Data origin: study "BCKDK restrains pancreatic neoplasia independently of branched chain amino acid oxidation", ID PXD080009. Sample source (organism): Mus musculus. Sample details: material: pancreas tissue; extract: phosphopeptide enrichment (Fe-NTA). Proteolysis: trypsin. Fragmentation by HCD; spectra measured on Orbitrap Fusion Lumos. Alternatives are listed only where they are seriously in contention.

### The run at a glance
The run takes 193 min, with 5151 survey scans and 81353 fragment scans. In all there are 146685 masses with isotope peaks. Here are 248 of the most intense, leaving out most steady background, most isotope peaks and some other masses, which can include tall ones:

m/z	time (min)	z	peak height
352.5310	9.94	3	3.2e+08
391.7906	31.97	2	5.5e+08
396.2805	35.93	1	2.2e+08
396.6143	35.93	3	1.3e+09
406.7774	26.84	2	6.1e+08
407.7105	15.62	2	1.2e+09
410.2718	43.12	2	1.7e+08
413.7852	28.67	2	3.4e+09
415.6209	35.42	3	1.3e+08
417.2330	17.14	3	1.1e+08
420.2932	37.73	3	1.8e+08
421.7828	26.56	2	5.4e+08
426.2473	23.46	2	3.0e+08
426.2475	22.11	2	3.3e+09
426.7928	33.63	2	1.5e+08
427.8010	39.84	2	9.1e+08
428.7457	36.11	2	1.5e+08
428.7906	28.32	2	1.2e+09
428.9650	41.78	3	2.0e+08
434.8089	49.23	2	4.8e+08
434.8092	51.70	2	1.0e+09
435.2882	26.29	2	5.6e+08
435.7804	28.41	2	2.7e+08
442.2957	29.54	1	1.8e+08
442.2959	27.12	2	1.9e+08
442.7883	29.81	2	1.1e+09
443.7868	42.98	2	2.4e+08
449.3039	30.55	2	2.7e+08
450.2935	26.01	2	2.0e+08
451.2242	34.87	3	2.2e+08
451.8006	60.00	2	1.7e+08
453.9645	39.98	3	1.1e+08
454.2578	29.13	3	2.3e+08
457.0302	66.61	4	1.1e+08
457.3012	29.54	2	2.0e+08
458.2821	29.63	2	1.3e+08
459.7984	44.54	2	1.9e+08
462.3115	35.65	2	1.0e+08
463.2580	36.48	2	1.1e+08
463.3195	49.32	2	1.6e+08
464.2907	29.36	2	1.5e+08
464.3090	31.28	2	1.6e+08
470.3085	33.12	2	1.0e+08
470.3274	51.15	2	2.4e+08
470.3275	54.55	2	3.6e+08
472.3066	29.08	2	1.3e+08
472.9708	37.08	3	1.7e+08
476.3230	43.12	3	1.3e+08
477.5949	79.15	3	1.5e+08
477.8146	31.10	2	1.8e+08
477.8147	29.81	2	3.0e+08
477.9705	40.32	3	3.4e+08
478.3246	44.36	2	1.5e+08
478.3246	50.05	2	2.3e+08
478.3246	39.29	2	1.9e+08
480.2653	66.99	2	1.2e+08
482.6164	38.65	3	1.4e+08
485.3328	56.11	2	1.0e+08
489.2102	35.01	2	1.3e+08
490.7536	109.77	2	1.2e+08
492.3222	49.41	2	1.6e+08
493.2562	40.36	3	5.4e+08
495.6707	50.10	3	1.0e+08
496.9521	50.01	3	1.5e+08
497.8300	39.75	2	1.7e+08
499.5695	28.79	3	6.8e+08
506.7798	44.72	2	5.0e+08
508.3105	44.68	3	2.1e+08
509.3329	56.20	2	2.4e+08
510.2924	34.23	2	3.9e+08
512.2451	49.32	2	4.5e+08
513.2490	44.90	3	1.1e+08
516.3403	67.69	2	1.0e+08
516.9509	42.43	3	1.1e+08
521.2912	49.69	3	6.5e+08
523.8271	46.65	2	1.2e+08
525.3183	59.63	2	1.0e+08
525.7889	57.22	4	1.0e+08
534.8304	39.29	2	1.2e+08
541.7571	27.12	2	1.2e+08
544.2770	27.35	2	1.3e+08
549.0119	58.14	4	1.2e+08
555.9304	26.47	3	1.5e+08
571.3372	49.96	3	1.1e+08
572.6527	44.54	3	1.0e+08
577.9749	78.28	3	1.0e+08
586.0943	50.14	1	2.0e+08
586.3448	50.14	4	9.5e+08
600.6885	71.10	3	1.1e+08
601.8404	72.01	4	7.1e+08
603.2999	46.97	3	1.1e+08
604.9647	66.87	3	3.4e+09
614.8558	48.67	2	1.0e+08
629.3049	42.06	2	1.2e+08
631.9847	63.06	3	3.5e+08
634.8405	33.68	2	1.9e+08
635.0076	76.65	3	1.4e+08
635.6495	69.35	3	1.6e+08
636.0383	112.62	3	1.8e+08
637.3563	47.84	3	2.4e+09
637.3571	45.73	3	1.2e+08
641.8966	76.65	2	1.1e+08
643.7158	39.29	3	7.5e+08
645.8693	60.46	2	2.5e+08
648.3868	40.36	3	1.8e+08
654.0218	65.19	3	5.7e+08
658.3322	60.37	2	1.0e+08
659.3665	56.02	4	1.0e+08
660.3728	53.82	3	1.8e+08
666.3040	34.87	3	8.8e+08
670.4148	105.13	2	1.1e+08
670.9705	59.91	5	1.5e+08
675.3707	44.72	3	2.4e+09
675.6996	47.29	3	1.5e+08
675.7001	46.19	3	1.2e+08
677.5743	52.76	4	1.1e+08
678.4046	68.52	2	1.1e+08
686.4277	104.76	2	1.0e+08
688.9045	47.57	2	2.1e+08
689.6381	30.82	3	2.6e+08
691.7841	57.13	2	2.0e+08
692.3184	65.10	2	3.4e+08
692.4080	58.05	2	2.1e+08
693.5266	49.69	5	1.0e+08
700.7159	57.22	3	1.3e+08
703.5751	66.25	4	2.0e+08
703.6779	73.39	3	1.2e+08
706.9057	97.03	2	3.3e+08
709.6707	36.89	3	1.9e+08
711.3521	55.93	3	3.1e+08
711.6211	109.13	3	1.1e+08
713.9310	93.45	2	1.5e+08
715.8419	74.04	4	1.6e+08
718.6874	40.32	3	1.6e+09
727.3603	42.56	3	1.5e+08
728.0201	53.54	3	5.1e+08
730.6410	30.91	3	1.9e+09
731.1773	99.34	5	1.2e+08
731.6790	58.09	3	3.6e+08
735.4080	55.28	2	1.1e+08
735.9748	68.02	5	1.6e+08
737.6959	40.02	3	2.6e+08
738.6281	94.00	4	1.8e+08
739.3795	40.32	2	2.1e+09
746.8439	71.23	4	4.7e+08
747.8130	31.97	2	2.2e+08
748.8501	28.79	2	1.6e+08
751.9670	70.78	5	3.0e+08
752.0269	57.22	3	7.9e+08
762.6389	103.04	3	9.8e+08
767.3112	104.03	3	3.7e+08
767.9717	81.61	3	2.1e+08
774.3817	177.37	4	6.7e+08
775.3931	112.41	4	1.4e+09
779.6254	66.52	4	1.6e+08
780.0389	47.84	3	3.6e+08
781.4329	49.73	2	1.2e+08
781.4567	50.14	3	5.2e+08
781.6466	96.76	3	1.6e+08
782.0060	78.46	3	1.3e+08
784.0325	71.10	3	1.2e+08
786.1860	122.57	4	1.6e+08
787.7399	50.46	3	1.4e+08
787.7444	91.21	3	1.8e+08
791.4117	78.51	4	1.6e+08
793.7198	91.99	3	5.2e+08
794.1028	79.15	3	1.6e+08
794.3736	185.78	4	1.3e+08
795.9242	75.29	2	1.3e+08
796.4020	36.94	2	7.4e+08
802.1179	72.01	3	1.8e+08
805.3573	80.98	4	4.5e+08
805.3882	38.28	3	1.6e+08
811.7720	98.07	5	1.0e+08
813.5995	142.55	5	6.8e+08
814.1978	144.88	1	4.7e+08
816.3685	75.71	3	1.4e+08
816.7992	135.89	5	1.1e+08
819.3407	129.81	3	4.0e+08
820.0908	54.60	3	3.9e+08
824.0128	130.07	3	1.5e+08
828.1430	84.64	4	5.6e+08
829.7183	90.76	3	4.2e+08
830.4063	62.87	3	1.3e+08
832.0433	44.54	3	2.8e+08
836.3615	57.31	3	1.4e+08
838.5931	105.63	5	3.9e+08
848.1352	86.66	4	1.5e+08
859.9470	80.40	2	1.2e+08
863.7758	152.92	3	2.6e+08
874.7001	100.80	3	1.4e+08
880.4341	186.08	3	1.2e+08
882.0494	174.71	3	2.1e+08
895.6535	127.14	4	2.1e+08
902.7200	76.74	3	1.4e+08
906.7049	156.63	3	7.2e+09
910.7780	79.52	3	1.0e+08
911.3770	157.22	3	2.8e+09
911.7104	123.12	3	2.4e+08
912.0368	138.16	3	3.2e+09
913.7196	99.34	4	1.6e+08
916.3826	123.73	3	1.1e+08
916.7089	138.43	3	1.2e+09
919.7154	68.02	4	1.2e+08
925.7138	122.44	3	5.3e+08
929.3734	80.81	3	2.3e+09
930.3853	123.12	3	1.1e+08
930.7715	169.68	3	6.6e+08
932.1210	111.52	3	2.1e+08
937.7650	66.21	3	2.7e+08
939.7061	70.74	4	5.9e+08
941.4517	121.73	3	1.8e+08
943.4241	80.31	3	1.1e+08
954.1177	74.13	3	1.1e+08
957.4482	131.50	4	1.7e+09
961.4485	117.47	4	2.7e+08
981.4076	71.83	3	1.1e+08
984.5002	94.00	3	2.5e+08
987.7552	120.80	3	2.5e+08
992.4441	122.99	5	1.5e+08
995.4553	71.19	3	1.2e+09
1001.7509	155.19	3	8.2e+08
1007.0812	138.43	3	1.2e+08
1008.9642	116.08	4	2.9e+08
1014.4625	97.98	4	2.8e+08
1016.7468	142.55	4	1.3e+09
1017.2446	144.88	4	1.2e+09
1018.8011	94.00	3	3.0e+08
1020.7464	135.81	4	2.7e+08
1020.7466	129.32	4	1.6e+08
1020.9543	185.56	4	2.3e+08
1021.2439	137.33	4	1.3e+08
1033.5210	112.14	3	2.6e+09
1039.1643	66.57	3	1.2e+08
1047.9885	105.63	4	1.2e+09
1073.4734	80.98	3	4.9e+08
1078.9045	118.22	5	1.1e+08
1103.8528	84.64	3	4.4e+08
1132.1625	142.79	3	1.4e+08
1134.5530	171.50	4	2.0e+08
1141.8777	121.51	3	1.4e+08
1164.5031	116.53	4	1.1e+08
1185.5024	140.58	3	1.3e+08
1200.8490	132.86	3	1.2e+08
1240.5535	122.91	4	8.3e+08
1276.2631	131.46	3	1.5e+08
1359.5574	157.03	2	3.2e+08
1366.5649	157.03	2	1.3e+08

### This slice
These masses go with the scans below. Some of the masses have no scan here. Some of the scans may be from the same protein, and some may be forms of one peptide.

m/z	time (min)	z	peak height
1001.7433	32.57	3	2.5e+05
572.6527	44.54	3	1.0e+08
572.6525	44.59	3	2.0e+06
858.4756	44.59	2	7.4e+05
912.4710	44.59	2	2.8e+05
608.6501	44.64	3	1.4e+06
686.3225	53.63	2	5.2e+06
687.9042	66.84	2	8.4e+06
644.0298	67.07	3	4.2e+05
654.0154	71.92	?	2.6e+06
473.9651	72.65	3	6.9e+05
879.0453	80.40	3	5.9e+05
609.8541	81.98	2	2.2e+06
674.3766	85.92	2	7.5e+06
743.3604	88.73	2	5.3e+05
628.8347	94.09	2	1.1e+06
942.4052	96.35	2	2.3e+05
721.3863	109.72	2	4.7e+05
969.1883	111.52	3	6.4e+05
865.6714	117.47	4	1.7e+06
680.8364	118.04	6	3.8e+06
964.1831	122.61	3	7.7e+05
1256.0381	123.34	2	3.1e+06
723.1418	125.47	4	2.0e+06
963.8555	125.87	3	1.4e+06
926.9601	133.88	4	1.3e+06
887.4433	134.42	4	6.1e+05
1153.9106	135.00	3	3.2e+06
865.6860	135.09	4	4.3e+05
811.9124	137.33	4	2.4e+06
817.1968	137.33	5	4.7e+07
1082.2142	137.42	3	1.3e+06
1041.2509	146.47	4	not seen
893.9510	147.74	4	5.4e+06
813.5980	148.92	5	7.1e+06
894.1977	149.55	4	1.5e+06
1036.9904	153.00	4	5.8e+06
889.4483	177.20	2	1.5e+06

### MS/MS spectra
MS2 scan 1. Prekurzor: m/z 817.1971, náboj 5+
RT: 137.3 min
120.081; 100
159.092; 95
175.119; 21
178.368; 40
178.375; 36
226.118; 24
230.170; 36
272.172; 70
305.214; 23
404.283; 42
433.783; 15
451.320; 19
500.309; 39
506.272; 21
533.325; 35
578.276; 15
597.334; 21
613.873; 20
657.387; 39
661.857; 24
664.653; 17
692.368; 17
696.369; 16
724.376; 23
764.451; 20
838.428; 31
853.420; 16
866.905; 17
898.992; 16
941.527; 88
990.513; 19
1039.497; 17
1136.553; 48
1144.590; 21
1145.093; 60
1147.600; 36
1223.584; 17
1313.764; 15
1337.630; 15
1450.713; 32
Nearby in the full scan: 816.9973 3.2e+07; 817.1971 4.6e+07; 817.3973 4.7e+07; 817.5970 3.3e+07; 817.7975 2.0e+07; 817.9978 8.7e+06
Proposed sequence: (tmtpro)-VEM(ox)GTSSQNDVDMSWIPQETLNQINK(tmtpro)AS(ph)PR via the M+2 peak - probable, 90%
Source protein: Translocon-associated protein subunit alpha (Ssr1, Q9CY50)
Peak assignments: imm. W (159.092), y1 (175.119), y2 (272.172), whole tag (305.214), b1 (404.283), b2 (533.325), y9-H3PO4(2+) (657.387), y11-H3PO4(2+) (764.451), b5 (838.428), y14-H3PO4(2+) (941.527), y14(2+) (990.513), y9-H3PO4 (1313.764)

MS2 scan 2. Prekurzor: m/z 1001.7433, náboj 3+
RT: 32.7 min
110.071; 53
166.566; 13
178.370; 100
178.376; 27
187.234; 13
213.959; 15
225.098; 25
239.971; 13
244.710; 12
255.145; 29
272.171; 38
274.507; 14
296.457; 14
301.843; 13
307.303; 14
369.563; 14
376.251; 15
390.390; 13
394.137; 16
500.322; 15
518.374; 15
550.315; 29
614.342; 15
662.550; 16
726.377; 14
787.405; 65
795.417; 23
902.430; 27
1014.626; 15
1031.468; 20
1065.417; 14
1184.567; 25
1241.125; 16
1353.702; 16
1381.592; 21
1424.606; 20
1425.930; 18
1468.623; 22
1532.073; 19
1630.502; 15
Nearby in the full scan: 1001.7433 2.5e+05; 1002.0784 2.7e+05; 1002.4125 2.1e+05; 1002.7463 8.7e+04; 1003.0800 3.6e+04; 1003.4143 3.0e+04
Proposed sequence: (tmtpro)-ASSSSASSQSHS(ph)STS(ph)EEDSSAAAQPR - unlikely, 15%; alternatively (tmtpro)-ASSSSASSQSHS(ph)S(ph)TSEEDSSAAAQPR - unlikely, 15%; alternatively (tmtpro)-ASSSSASSQSHSS(ph)TS(ph)EEDSSAAAQPR - unlikely, 15%; alternatively (tmtpro)-ASSSSASSQSHS(ph)ST(ph)SEEDSSAAAQPR - unlikely, 5%
Source protein: Fibronectin type III domain-containing protein 1 (Fndc1, A0A6I8MWX0), if the peptide is right
Peak assignments (best match): imm. H (110.071), y2-NH3 (255.145), y2 (272.171), b1 (376.251), b3 (550.315), y8 (787.405), b6 (795.417), y9 (902.430), y10 (1031.468), b10 (1184.567)

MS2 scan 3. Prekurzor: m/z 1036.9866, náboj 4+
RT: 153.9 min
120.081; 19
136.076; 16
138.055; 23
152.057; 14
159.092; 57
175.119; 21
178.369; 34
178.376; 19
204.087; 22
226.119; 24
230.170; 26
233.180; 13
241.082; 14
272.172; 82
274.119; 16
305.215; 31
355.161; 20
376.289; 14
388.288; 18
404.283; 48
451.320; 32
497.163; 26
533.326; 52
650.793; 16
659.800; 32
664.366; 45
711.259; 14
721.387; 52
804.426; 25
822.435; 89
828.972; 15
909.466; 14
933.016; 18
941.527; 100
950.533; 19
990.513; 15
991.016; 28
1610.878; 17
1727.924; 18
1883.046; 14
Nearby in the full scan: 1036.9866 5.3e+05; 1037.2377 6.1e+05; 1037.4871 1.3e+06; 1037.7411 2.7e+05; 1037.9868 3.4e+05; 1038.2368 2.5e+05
Proposed sequence: (tmtpro)-VEMGTSS(ph)QNDVDMSWIPQETLNQINK(tmtpro)AS(ph)PR via the M+1 peak - possible, 45%; alternatively (tmtpro)-VEMGTSSQNDVDMS(ph)WIPQETLNQINK(tmtpro)AS(ph)PR via the M+1 peak - unlikely, 30%
Source protein: Translocon-associated protein subunit alpha (Ssr1, Q9CY50), if the peptide is right
Peak assignments (best match): imm. W (159.092), y1 (175.119), internal-PQ (226.119), y2 (272.172), internal-SW (274.119), whole tag (305.215), internal-PQE (355.161), a1 (376.289), b1 (404.283), b2 (533.326), b3 (664.366), b4 (721.387), b5-H2O (804.426), b5 (822.435), y12-H3PO4(2+) (828.972), b6 (909.466), y14-H3PO4(2+) (941.527), y14(2+) (990.513), y14(2+) M+1 (991.016)

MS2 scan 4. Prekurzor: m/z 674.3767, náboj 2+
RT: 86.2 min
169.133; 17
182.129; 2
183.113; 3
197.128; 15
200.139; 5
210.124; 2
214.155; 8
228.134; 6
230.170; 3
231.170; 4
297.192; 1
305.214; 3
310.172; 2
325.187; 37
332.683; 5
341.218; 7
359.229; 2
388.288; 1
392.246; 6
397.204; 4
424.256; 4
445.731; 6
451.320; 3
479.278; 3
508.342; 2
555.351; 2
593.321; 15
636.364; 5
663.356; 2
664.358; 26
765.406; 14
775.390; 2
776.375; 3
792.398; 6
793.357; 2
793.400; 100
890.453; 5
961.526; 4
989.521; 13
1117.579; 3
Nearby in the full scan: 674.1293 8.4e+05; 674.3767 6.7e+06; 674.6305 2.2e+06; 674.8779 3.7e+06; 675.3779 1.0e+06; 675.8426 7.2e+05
Proposed sequence: (tmtpro)-SSNAEPVQVL - confident, 99%
Source protein: Chymopasin (Ctrl, Q9ER05)
Peak assignments: internal-PV-CO (169.133), internal-PV (197.128), internal-VQ-CO (200.139), internal-VQ (228.134), y2 (231.170), whole tag (305.214), internal-PVQ (325.187), y3-H2O (341.218), y3 (359.229), b1 (392.246), internal-PVQV (424.256), b2 (479.278), y5 (555.351), b3 (593.321), a4 (636.364), b4 (664.358), a5 (765.406), b5-H2O (775.390), b5-NH3 (776.375), b5 (793.400), b6 (890.453), a7 (961.526), b7 (989.521), b8 (1117.579)

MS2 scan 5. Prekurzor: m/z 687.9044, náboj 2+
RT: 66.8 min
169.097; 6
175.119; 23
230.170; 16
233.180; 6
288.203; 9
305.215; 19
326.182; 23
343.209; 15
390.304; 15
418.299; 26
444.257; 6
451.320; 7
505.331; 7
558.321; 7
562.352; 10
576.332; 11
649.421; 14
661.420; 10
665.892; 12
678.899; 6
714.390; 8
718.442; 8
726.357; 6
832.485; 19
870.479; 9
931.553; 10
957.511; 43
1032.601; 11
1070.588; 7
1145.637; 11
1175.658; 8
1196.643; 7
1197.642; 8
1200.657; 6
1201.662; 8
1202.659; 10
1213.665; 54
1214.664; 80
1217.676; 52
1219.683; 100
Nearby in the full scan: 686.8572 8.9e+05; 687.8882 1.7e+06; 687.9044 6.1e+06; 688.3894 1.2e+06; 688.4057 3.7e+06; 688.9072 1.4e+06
Proposed sequence: (tmtpro)-ISGVGNVTPAR - confident, 99%
Source protein: Chymopasin (Ctrl, Q9ER05)
Peak assignments: y1 (175.119), whole tag (305.215), y3-NH3 (326.182), y3 (343.209), a1 (390.304), b1 (418.299), y4 (444.257), b2 (505.331), b3 (562.352), b4 (661.420), precursor-H2O(2+) (678.899), y7 (714.390), b5 (718.442), b6 (832.485), y9 (870.479), b7 (931.553), y10 (957.511), b8 (1032.601)

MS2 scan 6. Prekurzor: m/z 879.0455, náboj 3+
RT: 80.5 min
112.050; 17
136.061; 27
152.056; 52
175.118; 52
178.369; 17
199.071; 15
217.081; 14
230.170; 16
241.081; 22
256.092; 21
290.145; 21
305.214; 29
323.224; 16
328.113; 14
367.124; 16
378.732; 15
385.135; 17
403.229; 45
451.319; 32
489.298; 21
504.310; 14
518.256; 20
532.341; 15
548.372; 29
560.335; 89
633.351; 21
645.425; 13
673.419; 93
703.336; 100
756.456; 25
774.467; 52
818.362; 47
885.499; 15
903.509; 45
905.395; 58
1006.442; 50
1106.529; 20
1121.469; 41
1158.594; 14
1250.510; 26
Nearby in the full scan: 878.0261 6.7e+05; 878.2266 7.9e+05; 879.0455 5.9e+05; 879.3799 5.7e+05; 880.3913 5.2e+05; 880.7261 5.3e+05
Proposed sequence: (tmtpro)-PSALTEGS(ph)EEEDTSDGGADIDR - confident, 99%
Source protein: Fibronectin type III domain-containing protein 1 (Fndc1, A0A6I8MWX0)
Peak assignments: y1 (175.118), internal-DT-H2O (199.071), internal-DT (217.081), y2 (290.145), whole tag (305.214), y3 (403.229), b2 (489.298), y4 (518.256), a3 (532.341), b3 (560.335), a4 (645.425), b4 (673.419), y7 (703.336), b5-H2O (756.456), b5 (774.467), y8 (818.362), b6-H2O (885.499), b6 (903.509), y9 (905.395), y10 (1006.442), y11 (1121.469), b9-H3PO4 (1158.594), y12 (1250.510)

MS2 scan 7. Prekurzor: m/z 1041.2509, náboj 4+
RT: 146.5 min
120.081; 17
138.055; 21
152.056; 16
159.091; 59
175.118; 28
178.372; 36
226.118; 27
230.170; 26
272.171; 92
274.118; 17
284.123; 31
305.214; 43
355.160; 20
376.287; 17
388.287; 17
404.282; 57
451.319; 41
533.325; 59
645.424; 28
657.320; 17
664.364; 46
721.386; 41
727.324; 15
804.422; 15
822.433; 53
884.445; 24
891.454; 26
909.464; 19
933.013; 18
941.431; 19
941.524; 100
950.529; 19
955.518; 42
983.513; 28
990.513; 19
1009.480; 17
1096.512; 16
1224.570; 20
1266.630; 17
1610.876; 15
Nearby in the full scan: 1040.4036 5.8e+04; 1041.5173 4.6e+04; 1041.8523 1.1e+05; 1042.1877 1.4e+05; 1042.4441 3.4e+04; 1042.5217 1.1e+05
Proposed sequence: (tmtpro)-VEMGTSS(ph)QNDVDM(ox)SWIPQETLNQINK(tmtpro)AS(ph)PR via the M+2 peak - possible, 40%; alternatively (tmtpro)-VEMGTSSQNDVDM(ox)S(ph)WIPQETLNQINK(tmtpro)AS(ph)PR via the M+2 peak - possible, 40%
Source protein: Translocon-associated protein subunit alpha (Ssr1, Q9CY50), if the peptide is right
Peak assignments (best match): imm. W (159.091), y1 (175.118), internal-PQ (226.118), y2 (272.171), internal-SW (274.118), whole tag (305.214), internal-PQE (355.160), a1 (376.287), b1 (404.282), b2 (533.325), b3 (664.364), b4 (721.386), b5-H2O (804.422), b5 (822.433), b6-H2O (891.454), b6 (909.464), y14-H3PO4(2+) (941.524), y14(2+) (990.513)

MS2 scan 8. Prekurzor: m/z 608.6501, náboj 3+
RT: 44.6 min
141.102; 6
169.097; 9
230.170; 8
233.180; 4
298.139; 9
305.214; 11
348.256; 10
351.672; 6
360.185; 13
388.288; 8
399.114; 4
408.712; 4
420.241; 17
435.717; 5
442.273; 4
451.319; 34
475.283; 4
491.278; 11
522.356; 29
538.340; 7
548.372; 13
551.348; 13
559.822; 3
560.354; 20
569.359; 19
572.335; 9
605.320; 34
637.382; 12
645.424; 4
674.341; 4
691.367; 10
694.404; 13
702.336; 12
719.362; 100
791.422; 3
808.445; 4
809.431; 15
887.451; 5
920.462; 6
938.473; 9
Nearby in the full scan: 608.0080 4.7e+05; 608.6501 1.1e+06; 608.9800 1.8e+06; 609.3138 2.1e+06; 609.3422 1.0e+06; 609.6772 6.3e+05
Proposed sequence: (tmtpro)-DANNPAENGDAK(tmtpro) - confident, 99%
Source protein: Non-histone chromosomal protein HMG-17 (Hmgn2, P09602)
Peak assignments: internal-PA-CO (141.102), internal-PA (169.097), internal-PAE (298.139), whole tag (305.214), b1 (420.241), y1 (451.319), b2 (491.278), y2 (522.356), b3 (605.320), y3 (637.382), a4 (691.367), y4 (694.404), b4-NH3 (702.336), b4 (719.362), y5-NH3 (791.422), y5 (808.445), b6 (887.451), y6-NH3 (920.462)

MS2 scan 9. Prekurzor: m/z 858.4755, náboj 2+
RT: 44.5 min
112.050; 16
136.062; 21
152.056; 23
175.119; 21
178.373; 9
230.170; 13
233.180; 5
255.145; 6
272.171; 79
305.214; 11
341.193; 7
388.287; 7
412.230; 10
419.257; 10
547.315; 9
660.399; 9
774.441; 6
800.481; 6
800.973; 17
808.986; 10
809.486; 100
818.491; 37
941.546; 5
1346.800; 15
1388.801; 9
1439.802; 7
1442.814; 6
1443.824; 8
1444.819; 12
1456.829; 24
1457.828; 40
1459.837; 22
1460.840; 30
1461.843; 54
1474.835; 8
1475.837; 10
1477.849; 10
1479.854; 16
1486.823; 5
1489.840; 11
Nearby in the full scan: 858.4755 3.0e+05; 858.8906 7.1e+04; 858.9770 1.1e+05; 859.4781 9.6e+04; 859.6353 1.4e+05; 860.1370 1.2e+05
Proposed sequence: (tmtpro)-NQINK(tmtpro)AS(ph)PR - confident, 99%
Source protein: Translocon-associated protein subunit alpha (Ssr1, Q9CY50)
Peak assignments: y1 (175.119), y2-NH3 (255.145), y2 (272.171), whole tag (305.214), y3-H3PO4 (341.193), y4-H3PO4 (412.230), b1 (419.257), b2 (547.315), b3 (660.399), b4 (774.441), precursor-H3PO4(2+) (809.486), b7-H3PO4 (1346.800)

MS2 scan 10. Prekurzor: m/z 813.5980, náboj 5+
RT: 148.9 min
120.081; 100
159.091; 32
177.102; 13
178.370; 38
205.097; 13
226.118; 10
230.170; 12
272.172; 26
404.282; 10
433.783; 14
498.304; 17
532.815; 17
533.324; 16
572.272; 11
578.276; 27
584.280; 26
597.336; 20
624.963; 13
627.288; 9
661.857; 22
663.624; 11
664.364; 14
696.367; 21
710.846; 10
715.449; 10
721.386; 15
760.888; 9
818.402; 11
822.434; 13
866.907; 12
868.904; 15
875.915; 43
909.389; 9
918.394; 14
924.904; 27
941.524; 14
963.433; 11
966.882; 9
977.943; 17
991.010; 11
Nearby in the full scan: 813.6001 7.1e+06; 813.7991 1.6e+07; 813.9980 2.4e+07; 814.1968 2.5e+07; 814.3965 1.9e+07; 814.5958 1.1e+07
Proposed sequence: (tmtpro)-VEMGTSSQNDVDMSWIPQETLNQINK(tmtpro)AS(ph)PR - possible, 55%
Source protein: Translocon-associated protein subunit alpha (Ssr1, Q9CY50), if the peptide is right
Peak assignments: imm. W (159.091), y2 (272.172), b1 (404.282), b2 (533.324), b3 (664.364), b4 (721.386), b5 (822.434), y14-H3PO4(2+) (941.524)

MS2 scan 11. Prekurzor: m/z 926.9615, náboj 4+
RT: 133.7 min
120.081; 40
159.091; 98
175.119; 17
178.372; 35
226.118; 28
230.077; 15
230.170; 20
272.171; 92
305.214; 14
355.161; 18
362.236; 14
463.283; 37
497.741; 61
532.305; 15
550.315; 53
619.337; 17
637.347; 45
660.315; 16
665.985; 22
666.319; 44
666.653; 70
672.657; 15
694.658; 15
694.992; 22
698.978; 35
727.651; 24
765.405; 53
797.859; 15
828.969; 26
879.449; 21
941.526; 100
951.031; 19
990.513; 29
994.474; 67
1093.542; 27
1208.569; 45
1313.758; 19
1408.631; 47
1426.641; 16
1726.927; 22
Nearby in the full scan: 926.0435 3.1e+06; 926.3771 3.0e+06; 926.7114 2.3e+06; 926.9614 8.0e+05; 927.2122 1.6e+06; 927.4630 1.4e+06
Proposed sequence: (tmtpro)-GTSSQNDVDMSWIPQETLNQINK(tmtpro)AS(ph)PR - confident, 98%
Source protein: Translocon-associated protein subunit alpha (Ssr1, Q9CY50)
Peak assignments: imm. W (159.091), y1 (175.119), internal-PQ (226.118), internal-ND (230.077), y2 (272.171), whole tag (305.214), internal-PQE (355.161), b1 (362.236), b2 (463.283), b3-H2O (532.305), b3 (550.315), b4-H2O (619.337), b4 (637.347), b5 (765.405), y12-H3PO4(2+) (828.969), b6 (879.449), y14-H3PO4(2+) (941.526), y14(2+) (990.513), b7 (994.474), b8 (1093.542), b9 (1208.569), y9-H3PO4 (1313.758), b11-H2O (1408.631), b11 (1426.641)

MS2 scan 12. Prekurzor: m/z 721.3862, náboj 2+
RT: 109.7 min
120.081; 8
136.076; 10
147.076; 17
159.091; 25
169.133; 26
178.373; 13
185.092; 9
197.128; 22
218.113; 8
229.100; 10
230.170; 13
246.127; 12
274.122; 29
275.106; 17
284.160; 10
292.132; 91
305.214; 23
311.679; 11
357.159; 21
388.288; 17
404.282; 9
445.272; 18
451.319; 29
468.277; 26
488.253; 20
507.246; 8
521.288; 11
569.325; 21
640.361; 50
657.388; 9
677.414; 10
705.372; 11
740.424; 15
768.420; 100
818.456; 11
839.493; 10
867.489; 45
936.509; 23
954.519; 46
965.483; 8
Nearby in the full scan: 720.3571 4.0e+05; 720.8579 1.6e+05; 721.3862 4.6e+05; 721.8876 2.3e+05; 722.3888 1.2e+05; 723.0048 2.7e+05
Proposed sequence: (tmtpro)-YTAQVSPVC(cam)L - confident, 99%
Source protein: Chymopasin (Ctrl, Q9ER05)
Peak assignments: imm. Y (136.076), internal-PV-CO (169.133), internal-SP (185.092), internal-PV (197.128), y2-H2O (274.122), internal-VSP (284.160), y2 (292.132), whole tag (305.214), internal-PVC(cam) (357.159), b1 (468.277), y4 (488.253), b2 (569.325), b3 (640.361), a4 (740.424), b4 (768.420), a5 (839.493), b5 (867.489), b6-H2O (936.509), b6 (954.519)

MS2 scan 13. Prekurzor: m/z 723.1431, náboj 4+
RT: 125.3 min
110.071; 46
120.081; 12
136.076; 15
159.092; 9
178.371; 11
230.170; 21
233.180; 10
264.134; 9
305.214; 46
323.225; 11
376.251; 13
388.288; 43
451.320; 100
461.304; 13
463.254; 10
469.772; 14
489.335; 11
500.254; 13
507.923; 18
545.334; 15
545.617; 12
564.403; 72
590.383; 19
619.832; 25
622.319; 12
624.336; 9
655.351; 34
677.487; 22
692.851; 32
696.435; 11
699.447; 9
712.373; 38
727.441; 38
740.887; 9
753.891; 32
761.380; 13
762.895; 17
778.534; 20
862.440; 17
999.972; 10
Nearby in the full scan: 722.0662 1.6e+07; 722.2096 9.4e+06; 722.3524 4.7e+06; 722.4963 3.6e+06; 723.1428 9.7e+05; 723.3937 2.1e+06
Proposed sequence: (tmtpro)-AITHPNWNANTMNNDLTLLK(tmtpro) - confident, 99%
Source protein: Chymopasin (Ctrl, Q9ER05)
Peak assignments: imm. H (110.071), imm. W (159.092), whole tag (305.214), b1 (376.251), y1 (451.320), b6(2+) (469.772), b2 (489.335), y2 (564.403), b3 (590.383), b8(2+) (619.832), b9(2+) (655.351), y3 (677.487), a4 (699.447), b10(2+) (712.373), b4 (727.441), b11-H2O(2+) (753.891), b11(2+) (762.895), y4 (778.534), b15(2+) (999.972)

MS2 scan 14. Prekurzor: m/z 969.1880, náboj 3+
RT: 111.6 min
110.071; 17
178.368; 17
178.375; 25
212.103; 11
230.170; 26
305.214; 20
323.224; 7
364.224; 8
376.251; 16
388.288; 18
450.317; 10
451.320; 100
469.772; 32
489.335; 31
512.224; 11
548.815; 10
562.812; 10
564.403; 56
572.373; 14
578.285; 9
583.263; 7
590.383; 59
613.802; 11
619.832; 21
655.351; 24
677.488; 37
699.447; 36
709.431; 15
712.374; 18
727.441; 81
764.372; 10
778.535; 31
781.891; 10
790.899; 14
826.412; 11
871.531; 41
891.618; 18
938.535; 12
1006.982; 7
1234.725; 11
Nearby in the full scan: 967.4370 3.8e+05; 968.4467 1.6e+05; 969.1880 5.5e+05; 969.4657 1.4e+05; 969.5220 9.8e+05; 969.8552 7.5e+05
Relative to scan 13, this peptide measures about 16.00 Da heavier. The peaks in common include scan 13's b6(2+), b8(2+), b9(2+), b10(2+), y1, y2, y3 and y4.
Proposed sequence: (tmtpro)-AITHPNWNANTM(ox)NNDLTLLK(tmtpro) - confident, 99%
Source protein: Chymopasin (Ctrl, Q9ER05)
Peak assignments: imm. H (110.071), internal-PN (212.103), whole tag (305.214), b4(2+) (364.224), b1 (376.251), y1 (451.320), b6(2+) (469.772), b2 (489.335), internal-PNWN (512.224), b7(2+) (562.812), y2 (564.403), b3-H2O (572.373), internal-PNWNA (583.263), b3 (590.383), b8(2+) (619.832), b9(2+) (655.351), y3 (677.488), a4 (699.447), b4-H2O (709.431), b10(2+) (712.374), b4 (727.441), y4 (778.535), y5 (891.618), b6 (938.535), y8 (1234.725)

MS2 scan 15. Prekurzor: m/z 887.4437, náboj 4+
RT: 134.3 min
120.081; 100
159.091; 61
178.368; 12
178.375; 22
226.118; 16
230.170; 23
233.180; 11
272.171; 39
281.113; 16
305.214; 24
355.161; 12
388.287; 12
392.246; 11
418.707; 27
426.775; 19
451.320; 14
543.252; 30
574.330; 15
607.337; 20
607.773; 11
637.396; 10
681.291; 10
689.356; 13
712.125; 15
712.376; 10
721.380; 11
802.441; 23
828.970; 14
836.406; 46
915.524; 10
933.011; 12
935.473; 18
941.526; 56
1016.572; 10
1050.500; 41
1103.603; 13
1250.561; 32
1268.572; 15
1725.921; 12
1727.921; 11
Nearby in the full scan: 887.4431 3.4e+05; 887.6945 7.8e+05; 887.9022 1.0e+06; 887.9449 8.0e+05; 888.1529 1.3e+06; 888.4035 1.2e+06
Relative to scan 11, this peptide measures about 158.07 Da lighter. Recurring here: scan 11's y2. Shifted by that mass: that scan's b3 to 392.246 (b1 here), b5 to 607.337 (b3 here), b6 to 721.380 (b4 here), b7 to 836.406 (b5 here), b8 to 935.473 (b6 here).
Proposed sequence: (tmtpro)-SSQNDVDMSWIPQETLNQINK(tmtpro)AS(ph)PR - probable, 85%
Source protein: Translocon-associated protein subunit alpha (Ssr1, Q9CY50)
Peak assignments: imm. W (159.091), internal-PQ (226.118), y2 (272.171), whole tag (305.214), internal-PQE (355.161), b1 (392.246), b3 (607.337), b4 (721.380), y12-H3PO4(2+) (828.970), b5 (836.406), b6 (935.473), y14-H3PO4(2+) (941.526), b7 (1050.500), b9-H2O (1250.561), b9 (1268.572)

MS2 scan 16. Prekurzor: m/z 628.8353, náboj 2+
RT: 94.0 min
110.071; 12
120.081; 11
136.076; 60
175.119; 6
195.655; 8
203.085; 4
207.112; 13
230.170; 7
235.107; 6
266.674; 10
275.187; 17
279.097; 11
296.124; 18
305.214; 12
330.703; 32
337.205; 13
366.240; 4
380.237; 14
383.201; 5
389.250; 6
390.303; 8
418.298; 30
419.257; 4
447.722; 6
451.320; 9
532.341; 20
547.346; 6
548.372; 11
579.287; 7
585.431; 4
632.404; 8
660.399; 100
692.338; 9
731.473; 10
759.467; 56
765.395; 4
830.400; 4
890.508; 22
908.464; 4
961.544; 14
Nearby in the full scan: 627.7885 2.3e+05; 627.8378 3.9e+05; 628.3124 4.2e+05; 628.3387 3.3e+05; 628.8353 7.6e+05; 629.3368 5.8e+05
Proposed sequence: (tmtpro)-INQVMAYN - confident, 99%
Source protein: Chymopasin (Ctrl, Q9ER05)
Peak assignments: imm. Y (136.076), internal-MA (203.085), internal-AY-CO (207.112), internal-AY (235.107), y2-NH3 (279.097), y2 (296.124), whole tag (305.214), a1 (390.303), b1 (418.298), b2 (532.341), a3 (632.404), b3 (660.399), a4 (731.473), b4 (759.467), b5 (890.508), b6 (961.544)

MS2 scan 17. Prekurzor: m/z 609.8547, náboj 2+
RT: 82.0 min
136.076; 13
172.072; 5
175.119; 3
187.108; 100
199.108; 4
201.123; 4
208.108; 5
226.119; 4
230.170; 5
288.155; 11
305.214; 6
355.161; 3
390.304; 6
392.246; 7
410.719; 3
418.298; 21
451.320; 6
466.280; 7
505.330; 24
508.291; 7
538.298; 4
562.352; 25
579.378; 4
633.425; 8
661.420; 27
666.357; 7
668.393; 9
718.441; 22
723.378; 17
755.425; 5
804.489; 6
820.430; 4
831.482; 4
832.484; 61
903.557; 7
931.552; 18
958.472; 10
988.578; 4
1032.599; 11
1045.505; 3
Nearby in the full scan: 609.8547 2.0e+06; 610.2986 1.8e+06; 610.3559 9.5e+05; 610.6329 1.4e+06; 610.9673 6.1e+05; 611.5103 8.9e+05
Relative to scan 5, the neutral mass is about 156.10 Da lighter. The peaks in common include that scan's b1, b2, b3, b4, b5, b6, b7 and b8. Shifted by that mass: that scan's y3 to 187.108 (y2 here), y4 to 288.155 (y3 here).
Proposed sequence: (tmtpro)-ISGVGNVTPA - confident, 99%
Source protein: Chymopasin (Ctrl, Q9ER05)
Peak assignments: internal-GN (172.072), y2 (187.108), internal-TP (199.108), internal-VT (201.123), y3 (288.155), whole tag (305.214), a1 (390.304), b1 (418.298), b2 (505.330), b3 (562.352), a4 (633.425), b4 (661.420), b5 (718.441), a6 (804.489), b6 (832.484), a7 (903.557), b7 (931.552), b8 (1032.599)

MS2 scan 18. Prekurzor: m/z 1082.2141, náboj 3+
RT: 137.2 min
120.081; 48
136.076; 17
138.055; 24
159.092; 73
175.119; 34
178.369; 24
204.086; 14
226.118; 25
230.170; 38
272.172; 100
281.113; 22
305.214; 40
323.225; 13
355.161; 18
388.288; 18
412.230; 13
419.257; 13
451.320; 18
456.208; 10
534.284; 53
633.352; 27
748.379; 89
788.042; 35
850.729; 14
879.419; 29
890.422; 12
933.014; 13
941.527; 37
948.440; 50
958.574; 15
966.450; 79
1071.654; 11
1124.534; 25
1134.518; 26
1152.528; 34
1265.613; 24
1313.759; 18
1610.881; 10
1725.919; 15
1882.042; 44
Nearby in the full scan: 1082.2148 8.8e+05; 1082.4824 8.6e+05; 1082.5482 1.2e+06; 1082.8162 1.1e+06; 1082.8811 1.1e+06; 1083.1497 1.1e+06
Against scan 15, this peptide measures about 302.13 Da lighter. Recurring here: that scan's y2. Shifted by that mass: scan 15's b4 to 419.257 (b1 here), b5 to 534.284 (b2 here), b6 to 633.352 (b3 here), b7 to 748.379 (b4 here), b9 to 966.450 (b6 here).
Proposed sequence: (tmtpro)-NDVDMSWIPQETLNQINK(tmtpro)AS(ph)PR - confident, 99%
Source protein: Translocon-associated protein subunit alpha (Ssr1, Q9CY50)
Peak assignments: imm. W (159.092), y1 (175.119), internal-PQ (226.118), y2 (272.172), whole tag (305.214), internal-PQE (355.161), y4-H3PO4 (412.230), b1 (419.257), internal-PQET (456.208), b2 (534.284), b3 (633.352), b4 (748.379), b5 (879.419), y14-H3PO4(2+) (941.527), b6-H2O (948.440), y6-H3PO4 (958.574), b6 (966.450), y7-H3PO4 (1071.654), a7 (1124.534), b7-H2O (1134.518), b7 (1152.528), b8 (1265.613), y9-H3PO4 (1313.759), y14-H3PO4 (1882.042)

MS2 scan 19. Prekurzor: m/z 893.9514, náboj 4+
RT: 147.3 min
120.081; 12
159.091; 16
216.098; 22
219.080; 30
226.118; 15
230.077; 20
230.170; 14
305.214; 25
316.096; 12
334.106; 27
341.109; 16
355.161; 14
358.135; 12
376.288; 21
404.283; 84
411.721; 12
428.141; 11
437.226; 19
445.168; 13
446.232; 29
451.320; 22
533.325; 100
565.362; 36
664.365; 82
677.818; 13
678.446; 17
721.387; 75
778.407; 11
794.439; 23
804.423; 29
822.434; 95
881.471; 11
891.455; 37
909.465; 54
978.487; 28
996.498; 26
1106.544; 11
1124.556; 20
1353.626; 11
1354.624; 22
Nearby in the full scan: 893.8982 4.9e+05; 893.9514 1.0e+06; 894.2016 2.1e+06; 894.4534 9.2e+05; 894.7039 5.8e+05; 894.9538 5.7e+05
Proposed sequence: (tmtpro)-VEMGTSSQNDVDMSWIPQETLNQINK(tmtpro) - probable, 90%
Source protein: Translocon-associated protein subunit alpha (Ssr1, Q9CY50)
Peak assignments: imm. W (159.091), internal-SQ (216.098), internal-MS (219.080), internal-PQ (226.118), internal-ND (230.077), whole tag (305.214), internal-DMS-H2O (316.096), internal-DMS (334.106), internal-PQE (355.161), internal-QND (358.135), a1 (376.288), b1 (404.283), internal-SQND (445.168), y1 (451.320), b2 (533.325), y2 (565.362), b3 (664.365), y3 (678.446), b4 (721.387), a5 (794.439), b5-H2O (804.423), b5 (822.434), a6 (881.471), b6-H2O (891.455), b6 (909.465), b7-H2O (978.487), b7 (996.498), b8-H2O (1106.544), b8 (1124.556), b10 (1353.626)

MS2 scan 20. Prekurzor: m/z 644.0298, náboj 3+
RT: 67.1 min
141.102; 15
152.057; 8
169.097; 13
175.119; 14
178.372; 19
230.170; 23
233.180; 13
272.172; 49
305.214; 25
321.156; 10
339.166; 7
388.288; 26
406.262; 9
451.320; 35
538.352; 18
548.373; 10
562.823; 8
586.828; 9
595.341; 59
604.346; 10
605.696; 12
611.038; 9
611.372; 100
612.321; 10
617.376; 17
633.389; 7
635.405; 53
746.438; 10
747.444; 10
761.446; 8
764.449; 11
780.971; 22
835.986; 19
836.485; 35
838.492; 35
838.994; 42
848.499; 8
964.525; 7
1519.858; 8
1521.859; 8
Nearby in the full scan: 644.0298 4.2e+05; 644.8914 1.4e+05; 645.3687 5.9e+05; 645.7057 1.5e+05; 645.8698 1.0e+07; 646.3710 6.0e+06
Against scan 9, this peptide measures about 214.13 Da heavier. Shared peaks include that scan's y1 and y2. Shifted by that mass: that scan's b1 to 633.389 (b3 here), b2 to 761.446 (b4 here).
Proposed sequence: (tmtpro)-TLNQINK(tmtpro)AS(ph)PR - confident, 99%
Source protein: Translocon-associated protein subunit alpha (Ssr1, Q9CY50)
Peak assignments: y1 (175.119), y2 (272.172), whole tag (305.214), b1 (406.262), precursor-H3PO4(3+) (611.372), b3 (633.389), b4 (761.446), b9-H3PO4(2+) (780.971)

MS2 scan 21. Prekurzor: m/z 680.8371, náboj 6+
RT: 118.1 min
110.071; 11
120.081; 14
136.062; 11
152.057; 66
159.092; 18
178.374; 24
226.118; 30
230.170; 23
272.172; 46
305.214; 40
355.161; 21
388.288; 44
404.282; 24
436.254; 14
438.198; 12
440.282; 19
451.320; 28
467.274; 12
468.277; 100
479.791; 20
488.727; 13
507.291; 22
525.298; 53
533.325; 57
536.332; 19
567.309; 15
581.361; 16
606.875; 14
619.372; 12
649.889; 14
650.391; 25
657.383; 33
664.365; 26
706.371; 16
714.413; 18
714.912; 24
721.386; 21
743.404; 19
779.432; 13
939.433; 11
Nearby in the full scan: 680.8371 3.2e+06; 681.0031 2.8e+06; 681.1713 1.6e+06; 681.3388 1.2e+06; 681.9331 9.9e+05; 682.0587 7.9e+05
Relative to scan 19, the neutral mass is about 507.20 Da heavier. The peaks in common include that scan's b1, b2, b3 and b4.
Proposed sequence: (tmtpro)-VEMGTSSQNDVDM(ox)SWIPQETLNQINK(tmtpro)AS(ph)PR - probable, 90%
Source protein: Translocon-associated protein subunit alpha (Ssr1, Q9CY50)
Peak assignments: imm. W (159.092), y2 (272.172), whole tag (305.214), internal-PQE (355.161), b1 (404.282), y6-H3PO4(2+) (479.791), b2 (533.325), y7-H3PO4(2+) (536.332), y9-H3PO4(2+) (657.383), b3 (664.365), y9(2+) (706.371), b4 (721.386)

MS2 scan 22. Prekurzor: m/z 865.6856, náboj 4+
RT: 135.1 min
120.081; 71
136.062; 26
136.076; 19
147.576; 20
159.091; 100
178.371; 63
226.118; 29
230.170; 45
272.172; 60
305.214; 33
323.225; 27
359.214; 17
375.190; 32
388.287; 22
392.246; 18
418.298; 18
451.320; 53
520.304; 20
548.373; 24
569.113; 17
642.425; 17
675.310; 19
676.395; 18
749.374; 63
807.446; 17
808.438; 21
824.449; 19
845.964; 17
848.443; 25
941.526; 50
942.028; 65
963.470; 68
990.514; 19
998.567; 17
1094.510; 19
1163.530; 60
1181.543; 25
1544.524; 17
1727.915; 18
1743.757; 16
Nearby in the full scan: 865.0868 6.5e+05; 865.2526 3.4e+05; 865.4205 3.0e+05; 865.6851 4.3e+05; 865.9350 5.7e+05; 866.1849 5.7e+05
Compared with scan 15, the neutral mass is about 87.03 Da lighter. Recurring here: that scan's b1 and y2. Shifted by that mass: that scan's b3 to 520.304 (b2 here), b5 to 749.374 (b4 here), b6 to 848.443 (b5 here), b7 to 963.470 (b6 here), b9 to 1181.543 (b8 here).
Proposed sequence: (tmtpro)-SQNDVDMSWIPQETLNQINK(tmtpro)AS(ph)PR - probable, 85%
Source protein: Translocon-associated protein subunit alpha (Ssr1, Q9CY50)
Peak assignments: imm. W (159.091), internal-PQ (226.118), y2 (272.172), whole tag (305.214), b1 (392.246), b2 (520.304), b4 (749.374), b5 (848.443), y14-H3PO4(2+) (941.526), y14-H3PO4(2+) M+1 (942.028), b6 (963.470), y14(2+) (990.514), b7 (1094.510), b8-H2O (1163.530), b8 (1181.543)

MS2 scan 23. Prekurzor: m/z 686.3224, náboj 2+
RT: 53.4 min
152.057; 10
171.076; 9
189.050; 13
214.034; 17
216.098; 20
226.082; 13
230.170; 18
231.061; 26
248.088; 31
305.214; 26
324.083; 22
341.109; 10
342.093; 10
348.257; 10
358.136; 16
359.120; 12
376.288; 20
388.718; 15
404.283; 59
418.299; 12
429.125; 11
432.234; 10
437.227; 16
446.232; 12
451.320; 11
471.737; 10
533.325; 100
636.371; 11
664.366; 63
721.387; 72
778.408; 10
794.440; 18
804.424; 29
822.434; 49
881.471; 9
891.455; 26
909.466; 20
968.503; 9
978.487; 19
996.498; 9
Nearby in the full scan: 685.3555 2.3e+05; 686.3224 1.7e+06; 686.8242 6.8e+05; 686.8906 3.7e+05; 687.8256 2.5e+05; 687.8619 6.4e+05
Against scan 19, the neutral mass is about 2201.15 Da lighter. The peaks in common include scan 19's b1, b2, b3, b4, b5, b6 and b7.
Proposed sequence: (tmtpro)-VEMGTSSQND - confident, 99%
Source protein: Translocon-associated protein subunit alpha (Ssr1, Q9CY50)
Peak assignments: internal-SQ (216.098), y2-NH3 (231.061), y2 (248.088), whole tag (305.214), y3-H2O (358.136), y3-NH3 (359.120), a1 (376.288), b1 (404.283), b2 (533.325), a3 (636.371), b3 (664.366), b4 (721.387), a5 (794.440), b5-H2O (804.424), b5 (822.434), a6 (881.471), b6-H2O (891.455), b6 (909.466), a7 (968.503), b7-H2O (978.487), b7 (996.498)

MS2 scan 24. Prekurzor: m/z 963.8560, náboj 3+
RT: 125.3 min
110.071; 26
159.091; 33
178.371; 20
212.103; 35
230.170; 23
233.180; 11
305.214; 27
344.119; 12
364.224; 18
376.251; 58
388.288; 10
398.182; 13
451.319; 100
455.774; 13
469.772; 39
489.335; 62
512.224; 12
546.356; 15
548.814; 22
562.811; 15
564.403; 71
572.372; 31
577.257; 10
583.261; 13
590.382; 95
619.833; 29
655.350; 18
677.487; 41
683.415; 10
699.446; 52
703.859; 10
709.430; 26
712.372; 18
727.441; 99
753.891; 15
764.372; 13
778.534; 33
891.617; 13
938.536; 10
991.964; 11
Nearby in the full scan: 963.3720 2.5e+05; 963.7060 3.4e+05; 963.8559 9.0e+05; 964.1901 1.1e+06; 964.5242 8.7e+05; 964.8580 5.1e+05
The same neutral mass as scan 13, at another charge and at about the same time. Shared peaks include that scan's b6(2+), b8(2+), b9(2+), b10(2+), y1, y2, y3 and y4.
Proposed sequence: (tmtpro)-AITHPNWNANTMNNDLTLLK(tmtpro) - confident, 99%
Source protein: Chymopasin (Ctrl, Q9ER05)
Peak assignments: imm. H (110.071), imm. W (159.091), internal-PN (212.103), whole tag (305.214), internal-NND (344.119), b4(2+) (364.224), b1 (376.251), internal-PNW (398.182), y1 (451.319), b6(2+) (469.772), b2 (489.335), internal-PNWN (512.224), b7(2+) (562.811), y2 (564.403), b3-H2O (572.372), internal-PNWNA (583.261), b3 (590.382), b8(2+) (619.833), b9(2+) (655.350), y3 (677.487), a4 (699.446), b10-NH3(2+) (703.859), b4-H2O (709.430), b10(2+) (712.372), b4 (727.441), b11-H2O(2+) (753.891), y4 (778.534), y5 (891.617), b6 (938.536)

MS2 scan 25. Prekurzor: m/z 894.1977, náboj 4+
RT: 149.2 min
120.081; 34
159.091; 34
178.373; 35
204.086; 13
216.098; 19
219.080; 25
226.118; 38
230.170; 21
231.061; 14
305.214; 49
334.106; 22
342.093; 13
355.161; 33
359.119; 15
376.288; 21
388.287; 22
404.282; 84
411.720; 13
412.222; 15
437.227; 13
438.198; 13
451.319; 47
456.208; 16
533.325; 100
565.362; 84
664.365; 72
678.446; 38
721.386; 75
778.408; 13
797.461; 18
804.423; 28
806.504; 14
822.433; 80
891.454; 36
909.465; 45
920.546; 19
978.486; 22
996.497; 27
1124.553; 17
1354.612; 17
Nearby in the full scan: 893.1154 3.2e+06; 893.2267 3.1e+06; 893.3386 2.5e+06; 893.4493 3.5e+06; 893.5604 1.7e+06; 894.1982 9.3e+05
Compared with scan 19, the neutral mass is about 0.99 Da heavier. Recurring here: scan 19's b4, b5, b6, b7, b8, y1, y2 and y3. Moved by the same mass: that scan's b10 to 1354.612.
Proposed sequence: (tmtpro)-VEMGTSSQN(deam)DVDMSWIPQETLNQINK(tmtpro) - probable, 90%
Source protein: Translocon-associated protein subunit alpha (Ssr1, Q9CY50)
Peak assignments: imm. W (159.091), internal-SQ (216.098), internal-MS (219.080), internal-PQ (226.118), internal-N(deam)D (231.061), whole tag (305.214), internal-DMS (334.106), internal-PQE (355.161), internal-QN(deam)D (359.119), a1 (376.288), b1 (404.282), y1 (451.319), internal-PQET (456.208), b2 (533.325), y2 (565.362), b3 (664.365), y3 (678.446), b4 (721.386), b5-H2O (804.423), y4 (806.504), b5 (822.433), b6-H2O (891.454), b6 (909.465), y5 (920.546), b7-H2O (978.486), b7 (996.497), b8 (1124.553), b10 (1354.612)

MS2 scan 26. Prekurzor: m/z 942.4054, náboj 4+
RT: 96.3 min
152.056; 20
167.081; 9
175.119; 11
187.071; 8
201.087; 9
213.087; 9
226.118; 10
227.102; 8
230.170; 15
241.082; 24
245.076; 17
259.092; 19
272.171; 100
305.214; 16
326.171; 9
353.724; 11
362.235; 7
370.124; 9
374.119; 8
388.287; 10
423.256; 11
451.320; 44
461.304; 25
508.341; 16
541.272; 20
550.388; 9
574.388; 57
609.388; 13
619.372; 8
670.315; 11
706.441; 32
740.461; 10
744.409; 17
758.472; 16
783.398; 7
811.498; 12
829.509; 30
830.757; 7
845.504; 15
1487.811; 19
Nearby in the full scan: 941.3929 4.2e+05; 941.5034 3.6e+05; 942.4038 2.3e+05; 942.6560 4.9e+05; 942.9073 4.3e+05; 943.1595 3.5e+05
Proposed sequence: (tmtpro)-GVLPSAPQNQNEGS(ph)QSSYEDNS(ph)TEIEGPDPR - unlikely, 10%; alternatively (tmtpro)-GVLPSAPQNQNEGSQS(ph)SYEDNS(ph)TEIEGPDPR - unlikely, 10%; alternatively (tmtpro)-GVLPSAPQNQNEGSQSS(ph)YEDNS(ph)TEIEGPDPR - unlikely, 10%; alternatively (tmtpro)-GVLPSAPQNQNEGSQSSYEDNS(ph)T(ph)EIEGPDPR - unlikely, 5%
Source protein: Fibronectin type III domain-containing protein 1 (Fndc1, A0A6I8MWX0), if the peptide is right
Peak assignments (best match): y1 (175.119), internal-EG (187.071), internal-PD (213.087), internal-PQ (226.118), internal-ED (245.076), y2 (272.171), whole tag (305.214), b1 (362.235), b2 (461.304), y5 (541.272), b3 (574.388), y6 (670.315), b5-H2O (740.461), b5 (758.472), y7 (783.398), b6-H2O (811.498), b6 (829.509)

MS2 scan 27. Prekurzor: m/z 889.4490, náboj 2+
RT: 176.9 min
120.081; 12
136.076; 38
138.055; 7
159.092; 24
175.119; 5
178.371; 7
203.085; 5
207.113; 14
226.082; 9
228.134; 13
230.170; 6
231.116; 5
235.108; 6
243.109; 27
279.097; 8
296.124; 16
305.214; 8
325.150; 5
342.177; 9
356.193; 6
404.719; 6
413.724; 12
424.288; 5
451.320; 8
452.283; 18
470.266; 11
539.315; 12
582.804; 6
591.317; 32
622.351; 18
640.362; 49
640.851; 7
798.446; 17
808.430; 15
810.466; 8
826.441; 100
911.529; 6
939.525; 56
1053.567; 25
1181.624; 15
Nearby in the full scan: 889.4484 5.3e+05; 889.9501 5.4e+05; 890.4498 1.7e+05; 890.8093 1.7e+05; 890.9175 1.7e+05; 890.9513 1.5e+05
Against scan 16, this peptide measures about 521.23 Da heavier. The peaks in common include that scan's y2. Moved by the same mass: that scan's b1 to 939.525 (b5 here), b2 to 1053.567 (b6 here), b3 to 1181.624 (b7 here).
Proposed sequence: (tmtpro)-FSTWINQVMAYN - confident, 99%
Source protein: Chymopasin (Ctrl, Q9ER05)
Peak assignments: imm. F (120.081), imm. Y (136.076), imm. W (159.092), internal-MA (203.085), internal-AY-CO (207.113), internal-IN (228.134), internal-VM (231.116), internal-AY (235.108), internal-NQ (243.109), y2-NH3 (279.097), y2 (296.124), whole tag (305.214), internal-NQV (342.177), internal-INQ (356.193), a1 (424.288), b1 (452.283), b2 (539.315), b3-H2O (622.351), b3 (640.362), a4 (798.446), b4-H2O (808.430), b4 (826.441), a5 (911.529), b5 (939.525), b6 (1053.567), b7 (1181.624)

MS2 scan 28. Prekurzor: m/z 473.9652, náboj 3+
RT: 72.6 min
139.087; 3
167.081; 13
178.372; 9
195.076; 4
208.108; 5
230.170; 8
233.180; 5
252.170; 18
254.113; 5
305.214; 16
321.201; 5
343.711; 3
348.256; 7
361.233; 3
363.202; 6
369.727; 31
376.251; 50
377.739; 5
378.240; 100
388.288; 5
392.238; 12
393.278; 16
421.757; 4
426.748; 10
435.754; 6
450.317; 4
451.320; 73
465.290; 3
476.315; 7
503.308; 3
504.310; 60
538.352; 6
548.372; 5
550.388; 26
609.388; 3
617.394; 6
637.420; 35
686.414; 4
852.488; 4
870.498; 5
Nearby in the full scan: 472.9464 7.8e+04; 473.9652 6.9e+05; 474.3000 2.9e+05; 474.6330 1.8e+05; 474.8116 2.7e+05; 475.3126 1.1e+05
Proposed sequence: (tmtpro)-AQPPITGK(tmtpro) - probable, 95%
Source protein: Enolase 4 (Eno4, Q8C042)
Peak assignments: whole tag (305.214), a1 (348.256), b1 (376.251), y1 (451.320), a2 (476.315), b2 (504.310), y3 (609.388)

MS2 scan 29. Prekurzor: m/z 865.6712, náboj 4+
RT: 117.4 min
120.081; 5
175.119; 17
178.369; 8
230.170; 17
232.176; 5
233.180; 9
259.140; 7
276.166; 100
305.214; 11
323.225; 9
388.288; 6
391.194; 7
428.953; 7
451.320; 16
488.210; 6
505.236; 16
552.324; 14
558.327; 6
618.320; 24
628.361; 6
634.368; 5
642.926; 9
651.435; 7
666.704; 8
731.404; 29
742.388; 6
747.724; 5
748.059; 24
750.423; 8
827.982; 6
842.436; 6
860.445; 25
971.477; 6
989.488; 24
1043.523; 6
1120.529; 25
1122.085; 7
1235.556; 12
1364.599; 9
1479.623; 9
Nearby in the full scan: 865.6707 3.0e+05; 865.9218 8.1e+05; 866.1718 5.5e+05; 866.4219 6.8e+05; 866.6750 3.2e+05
Proposed sequence: (tmtpro)-K(tmtpro)K(tmtpro)DEGS(ph)DIDDEDMEELLNDTR - confident, 99%
Source protein: ATP-dependent RNA helicase DDX55 (Ddx55, Q6ZPL9)
Peak assignments: y1 (175.119), y2-NH3 (259.140), y2 (276.166), whole tag (305.214), y3 (391.194), b3(3+) (428.953), y4-NH3 (488.210), y4 (505.236), y5 (618.320), b3(2+) (642.926), y6 (731.404), b7-H3PO4(2+) (827.982), y7-H2O (842.436), y7 (860.445), y8-H2O (971.477), y8 (989.488), y9 (1120.529), y10 (1235.556), y11 (1364.599), y12 (1479.623)

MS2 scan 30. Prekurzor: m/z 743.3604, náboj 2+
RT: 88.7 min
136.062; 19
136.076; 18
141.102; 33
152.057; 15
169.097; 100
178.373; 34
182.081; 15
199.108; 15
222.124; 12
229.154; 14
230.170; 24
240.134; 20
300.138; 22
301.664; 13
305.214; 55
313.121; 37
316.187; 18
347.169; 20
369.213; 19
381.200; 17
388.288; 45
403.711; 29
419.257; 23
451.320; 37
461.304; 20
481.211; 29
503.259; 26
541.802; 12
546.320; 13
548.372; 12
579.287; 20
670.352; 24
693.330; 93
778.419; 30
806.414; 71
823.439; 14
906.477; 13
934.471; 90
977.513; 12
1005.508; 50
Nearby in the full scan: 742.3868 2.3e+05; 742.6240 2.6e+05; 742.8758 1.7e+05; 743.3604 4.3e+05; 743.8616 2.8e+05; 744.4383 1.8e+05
Proposed sequence: (tmtpro)-NC(cam)NIQAPAMY - confident, 99%
Source protein: Chymopasin (Ctrl, Q9ER05)
Peak assignments: imm. Y (136.076), y1 (182.081), internal-APA (240.134), internal-PAM (300.138), whole tag (305.214), y2 (313.121), b1 (419.257), y4 (481.211), b2 (579.287), b3 (693.330), a4 (778.419), b4 (806.414), a5 (906.477), b5 (934.471), a6 (977.513), b6 (1005.508)

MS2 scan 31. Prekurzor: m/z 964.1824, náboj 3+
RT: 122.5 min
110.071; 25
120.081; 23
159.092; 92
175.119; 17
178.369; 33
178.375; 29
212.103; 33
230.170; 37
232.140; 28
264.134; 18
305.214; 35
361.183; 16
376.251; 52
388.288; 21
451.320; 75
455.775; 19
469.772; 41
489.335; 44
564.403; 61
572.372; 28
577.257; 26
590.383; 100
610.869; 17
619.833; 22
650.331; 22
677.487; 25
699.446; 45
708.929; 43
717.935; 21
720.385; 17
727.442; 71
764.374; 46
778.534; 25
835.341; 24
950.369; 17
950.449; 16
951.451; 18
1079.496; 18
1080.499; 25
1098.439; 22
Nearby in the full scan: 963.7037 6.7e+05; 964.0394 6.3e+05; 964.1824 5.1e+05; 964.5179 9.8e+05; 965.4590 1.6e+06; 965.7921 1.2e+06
Proposed sequence: (tmtpro)-AITHPNWNAN(deam)TMNNDLTLLK(tmtpro) - possible, 40%; alternatively (tmtpro)-AITHPNWNANTMN(deam)NDLTLLK(tmtpro) - unlikely, 25%; alternatively (tmtpro)-AITHPNWNANTMNN(deam)DLTLLK(tmtpro) - unlikely, 20%
Source protein: Chymopasin (Ctrl, Q9ER05)
Peak assignments (best match): imm. H (110.071), imm. W (159.092), internal-PN (212.103), whole tag (305.214), b1 (376.251), y1 (451.320), b6(2+) (469.772), b2 (489.335), y2 (564.403), b3-H2O (572.372), b3 (590.383), b8(2+) (619.833), y3 (677.487), a4 (699.446), b4 (727.442), y4 (778.534)

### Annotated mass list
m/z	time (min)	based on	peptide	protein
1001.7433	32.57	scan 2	(tmtpro)-ASSSSASSQSHS(ph)STS(ph)EEDSSAAAQPR (only a guess)	Fndc1, if the peptide is right
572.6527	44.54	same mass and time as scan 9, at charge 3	(tmtpro)-NQINK(tmtpro)AS(ph)PR	Ssr1
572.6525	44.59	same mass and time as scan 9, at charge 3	(tmtpro)-NQINK(tmtpro)AS(ph)PR	Ssr1
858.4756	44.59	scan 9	(tmtpro)-NQINK(tmtpro)AS(ph)PR	Ssr1
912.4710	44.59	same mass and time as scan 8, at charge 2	(tmtpro)-DANNPAENGDAK(tmtpro)	Hmgn2
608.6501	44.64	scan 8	(tmtpro)-DANNPAENGDAK(tmtpro)	Hmgn2
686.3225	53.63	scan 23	(tmtpro)-VEMGTSSQND	Ssr1
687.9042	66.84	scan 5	(tmtpro)-ISGVGNVTPAR	Ctrl
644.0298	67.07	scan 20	(tmtpro)-TLNQINK(tmtpro)AS(ph)PR	Ssr1
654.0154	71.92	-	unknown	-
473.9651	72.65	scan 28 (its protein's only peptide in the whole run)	(tmtpro)-AQPPITGK(tmtpro)	Eno4 (rests on one peptide)
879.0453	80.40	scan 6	(tmtpro)-PSALTEGS(ph)EEEDTSDGGADIDR	Fndc1
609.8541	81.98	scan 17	(tmtpro)-ISGVGNVTPA	Ctrl
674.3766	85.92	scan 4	(tmtpro)-SSNAEPVQVL	Ctrl
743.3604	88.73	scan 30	(tmtpro)-NC(cam)NIQAPAMY	Ctrl
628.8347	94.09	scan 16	(tmtpro)-INQVMAYN	Ctrl
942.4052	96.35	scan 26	(tmtpro)-GVLPSAPQNQNEGS(ph)QSSYEDNS(ph)TEIEGPDPR (only a guess)	Fndc1, if the peptide is right
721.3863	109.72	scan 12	(tmtpro)-YTAQVSPVC(cam)L	Ctrl
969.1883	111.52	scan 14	(tmtpro)-AITHPNWNANTM(ox)NNDLTLLK(tmtpro)	Ctrl
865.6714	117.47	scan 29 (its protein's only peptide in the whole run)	(tmtpro)-K(tmtpro)K(tmtpro)DEGS(ph)DIDDEDMEELLNDTR	Ddx55 (rests on one peptide)
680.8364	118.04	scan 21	(tmtpro)-VEMGTSSQNDVDM(ox)SWIPQETLNQINK(tmtpro)AS(ph)PR	Ssr1
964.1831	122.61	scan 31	(tmtpro)-AITHPNWNAN(deam)TMNNDLTLLK(tmtpro) (uncertain)	Ctrl
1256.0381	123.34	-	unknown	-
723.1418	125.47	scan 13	(tmtpro)-AITHPNWNANTMNNDLTLLK(tmtpro)	Ctrl
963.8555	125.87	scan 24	(tmtpro)-AITHPNWNANTMNNDLTLLK(tmtpro)	Ctrl
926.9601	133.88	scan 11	(tmtpro)-GTSSQNDVDMSWIPQETLNQINK(tmtpro)AS(ph)PR	Ssr1
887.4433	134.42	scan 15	(tmtpro)-SSQNDVDMSWIPQETLNQINK(tmtpro)AS(ph)PR	Ssr1
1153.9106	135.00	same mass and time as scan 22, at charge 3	(tmtpro)-SQNDVDMSWIPQETLNQINK(tmtpro)AS(ph)PR	Ssr1
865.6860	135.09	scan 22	(tmtpro)-SQNDVDMSWIPQETLNQINK(tmtpro)AS(ph)PR	Ssr1
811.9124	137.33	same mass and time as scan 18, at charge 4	(tmtpro)-NDVDMSWIPQETLNQINK(tmtpro)AS(ph)PR	Ssr1
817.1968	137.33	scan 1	(tmtpro)-VEM(ox)GTSSQNDVDMSWIPQETLNQINK(tmtpro)AS(ph)PR via the M+2 peak	Ssr1
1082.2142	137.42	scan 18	(tmtpro)-NDVDMSWIPQETLNQINK(tmtpro)AS(ph)PR	Ssr1
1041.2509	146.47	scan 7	(tmtpro)-VEMGTSS(ph)QNDVDM(ox)SWIPQETLNQINK(tmtpro)AS(ph)PR via the M+2 peak (only a guess)	Ssr1, if the peptide is right
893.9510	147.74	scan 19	(tmtpro)-VEMGTSSQNDVDMSWIPQETLNQINK(tmtpro)	Ssr1
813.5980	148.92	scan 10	(tmtpro)-VEMGTSSQNDVDMSWIPQETLNQINK(tmtpro)AS(ph)PR (uncertain)	Ssr1, if the peptide is right
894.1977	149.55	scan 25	(tmtpro)-VEMGTSSQN(deam)DVDMSWIPQETLNQINK(tmtpro)	Ssr1
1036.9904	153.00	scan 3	(tmtpro)-VEMGTSS(ph)QNDVDMSWIPQETLNQINK(tmtpro)AS(ph)PR via the M+1 peak (only a guess)	Ssr1, if the peptide is right
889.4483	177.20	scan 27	(tmtpro)-FSTWINQVMAYN	Ctrl

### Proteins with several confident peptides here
- Scans 1, 9, 11, 15, 18, 19, 20, 21, 22, 23 and 25: 9 peptides of Translocon-associated protein subunit alpha (Ssr1, Q9CY50). These scans cover residues 241-270 of its 286 residues. Scans 3, 7 and 10 may belong here too.
- Scans 4, 5, 12, 13, 14, 16, 17, 24, 27, 30 and 31: 8 peptides of Chymopasin (Ctrl, Q9ER05). These scans cover residues 93-102, 107-126, 133-142, 163-173, 238-247 and 253-264 of its 264 residues.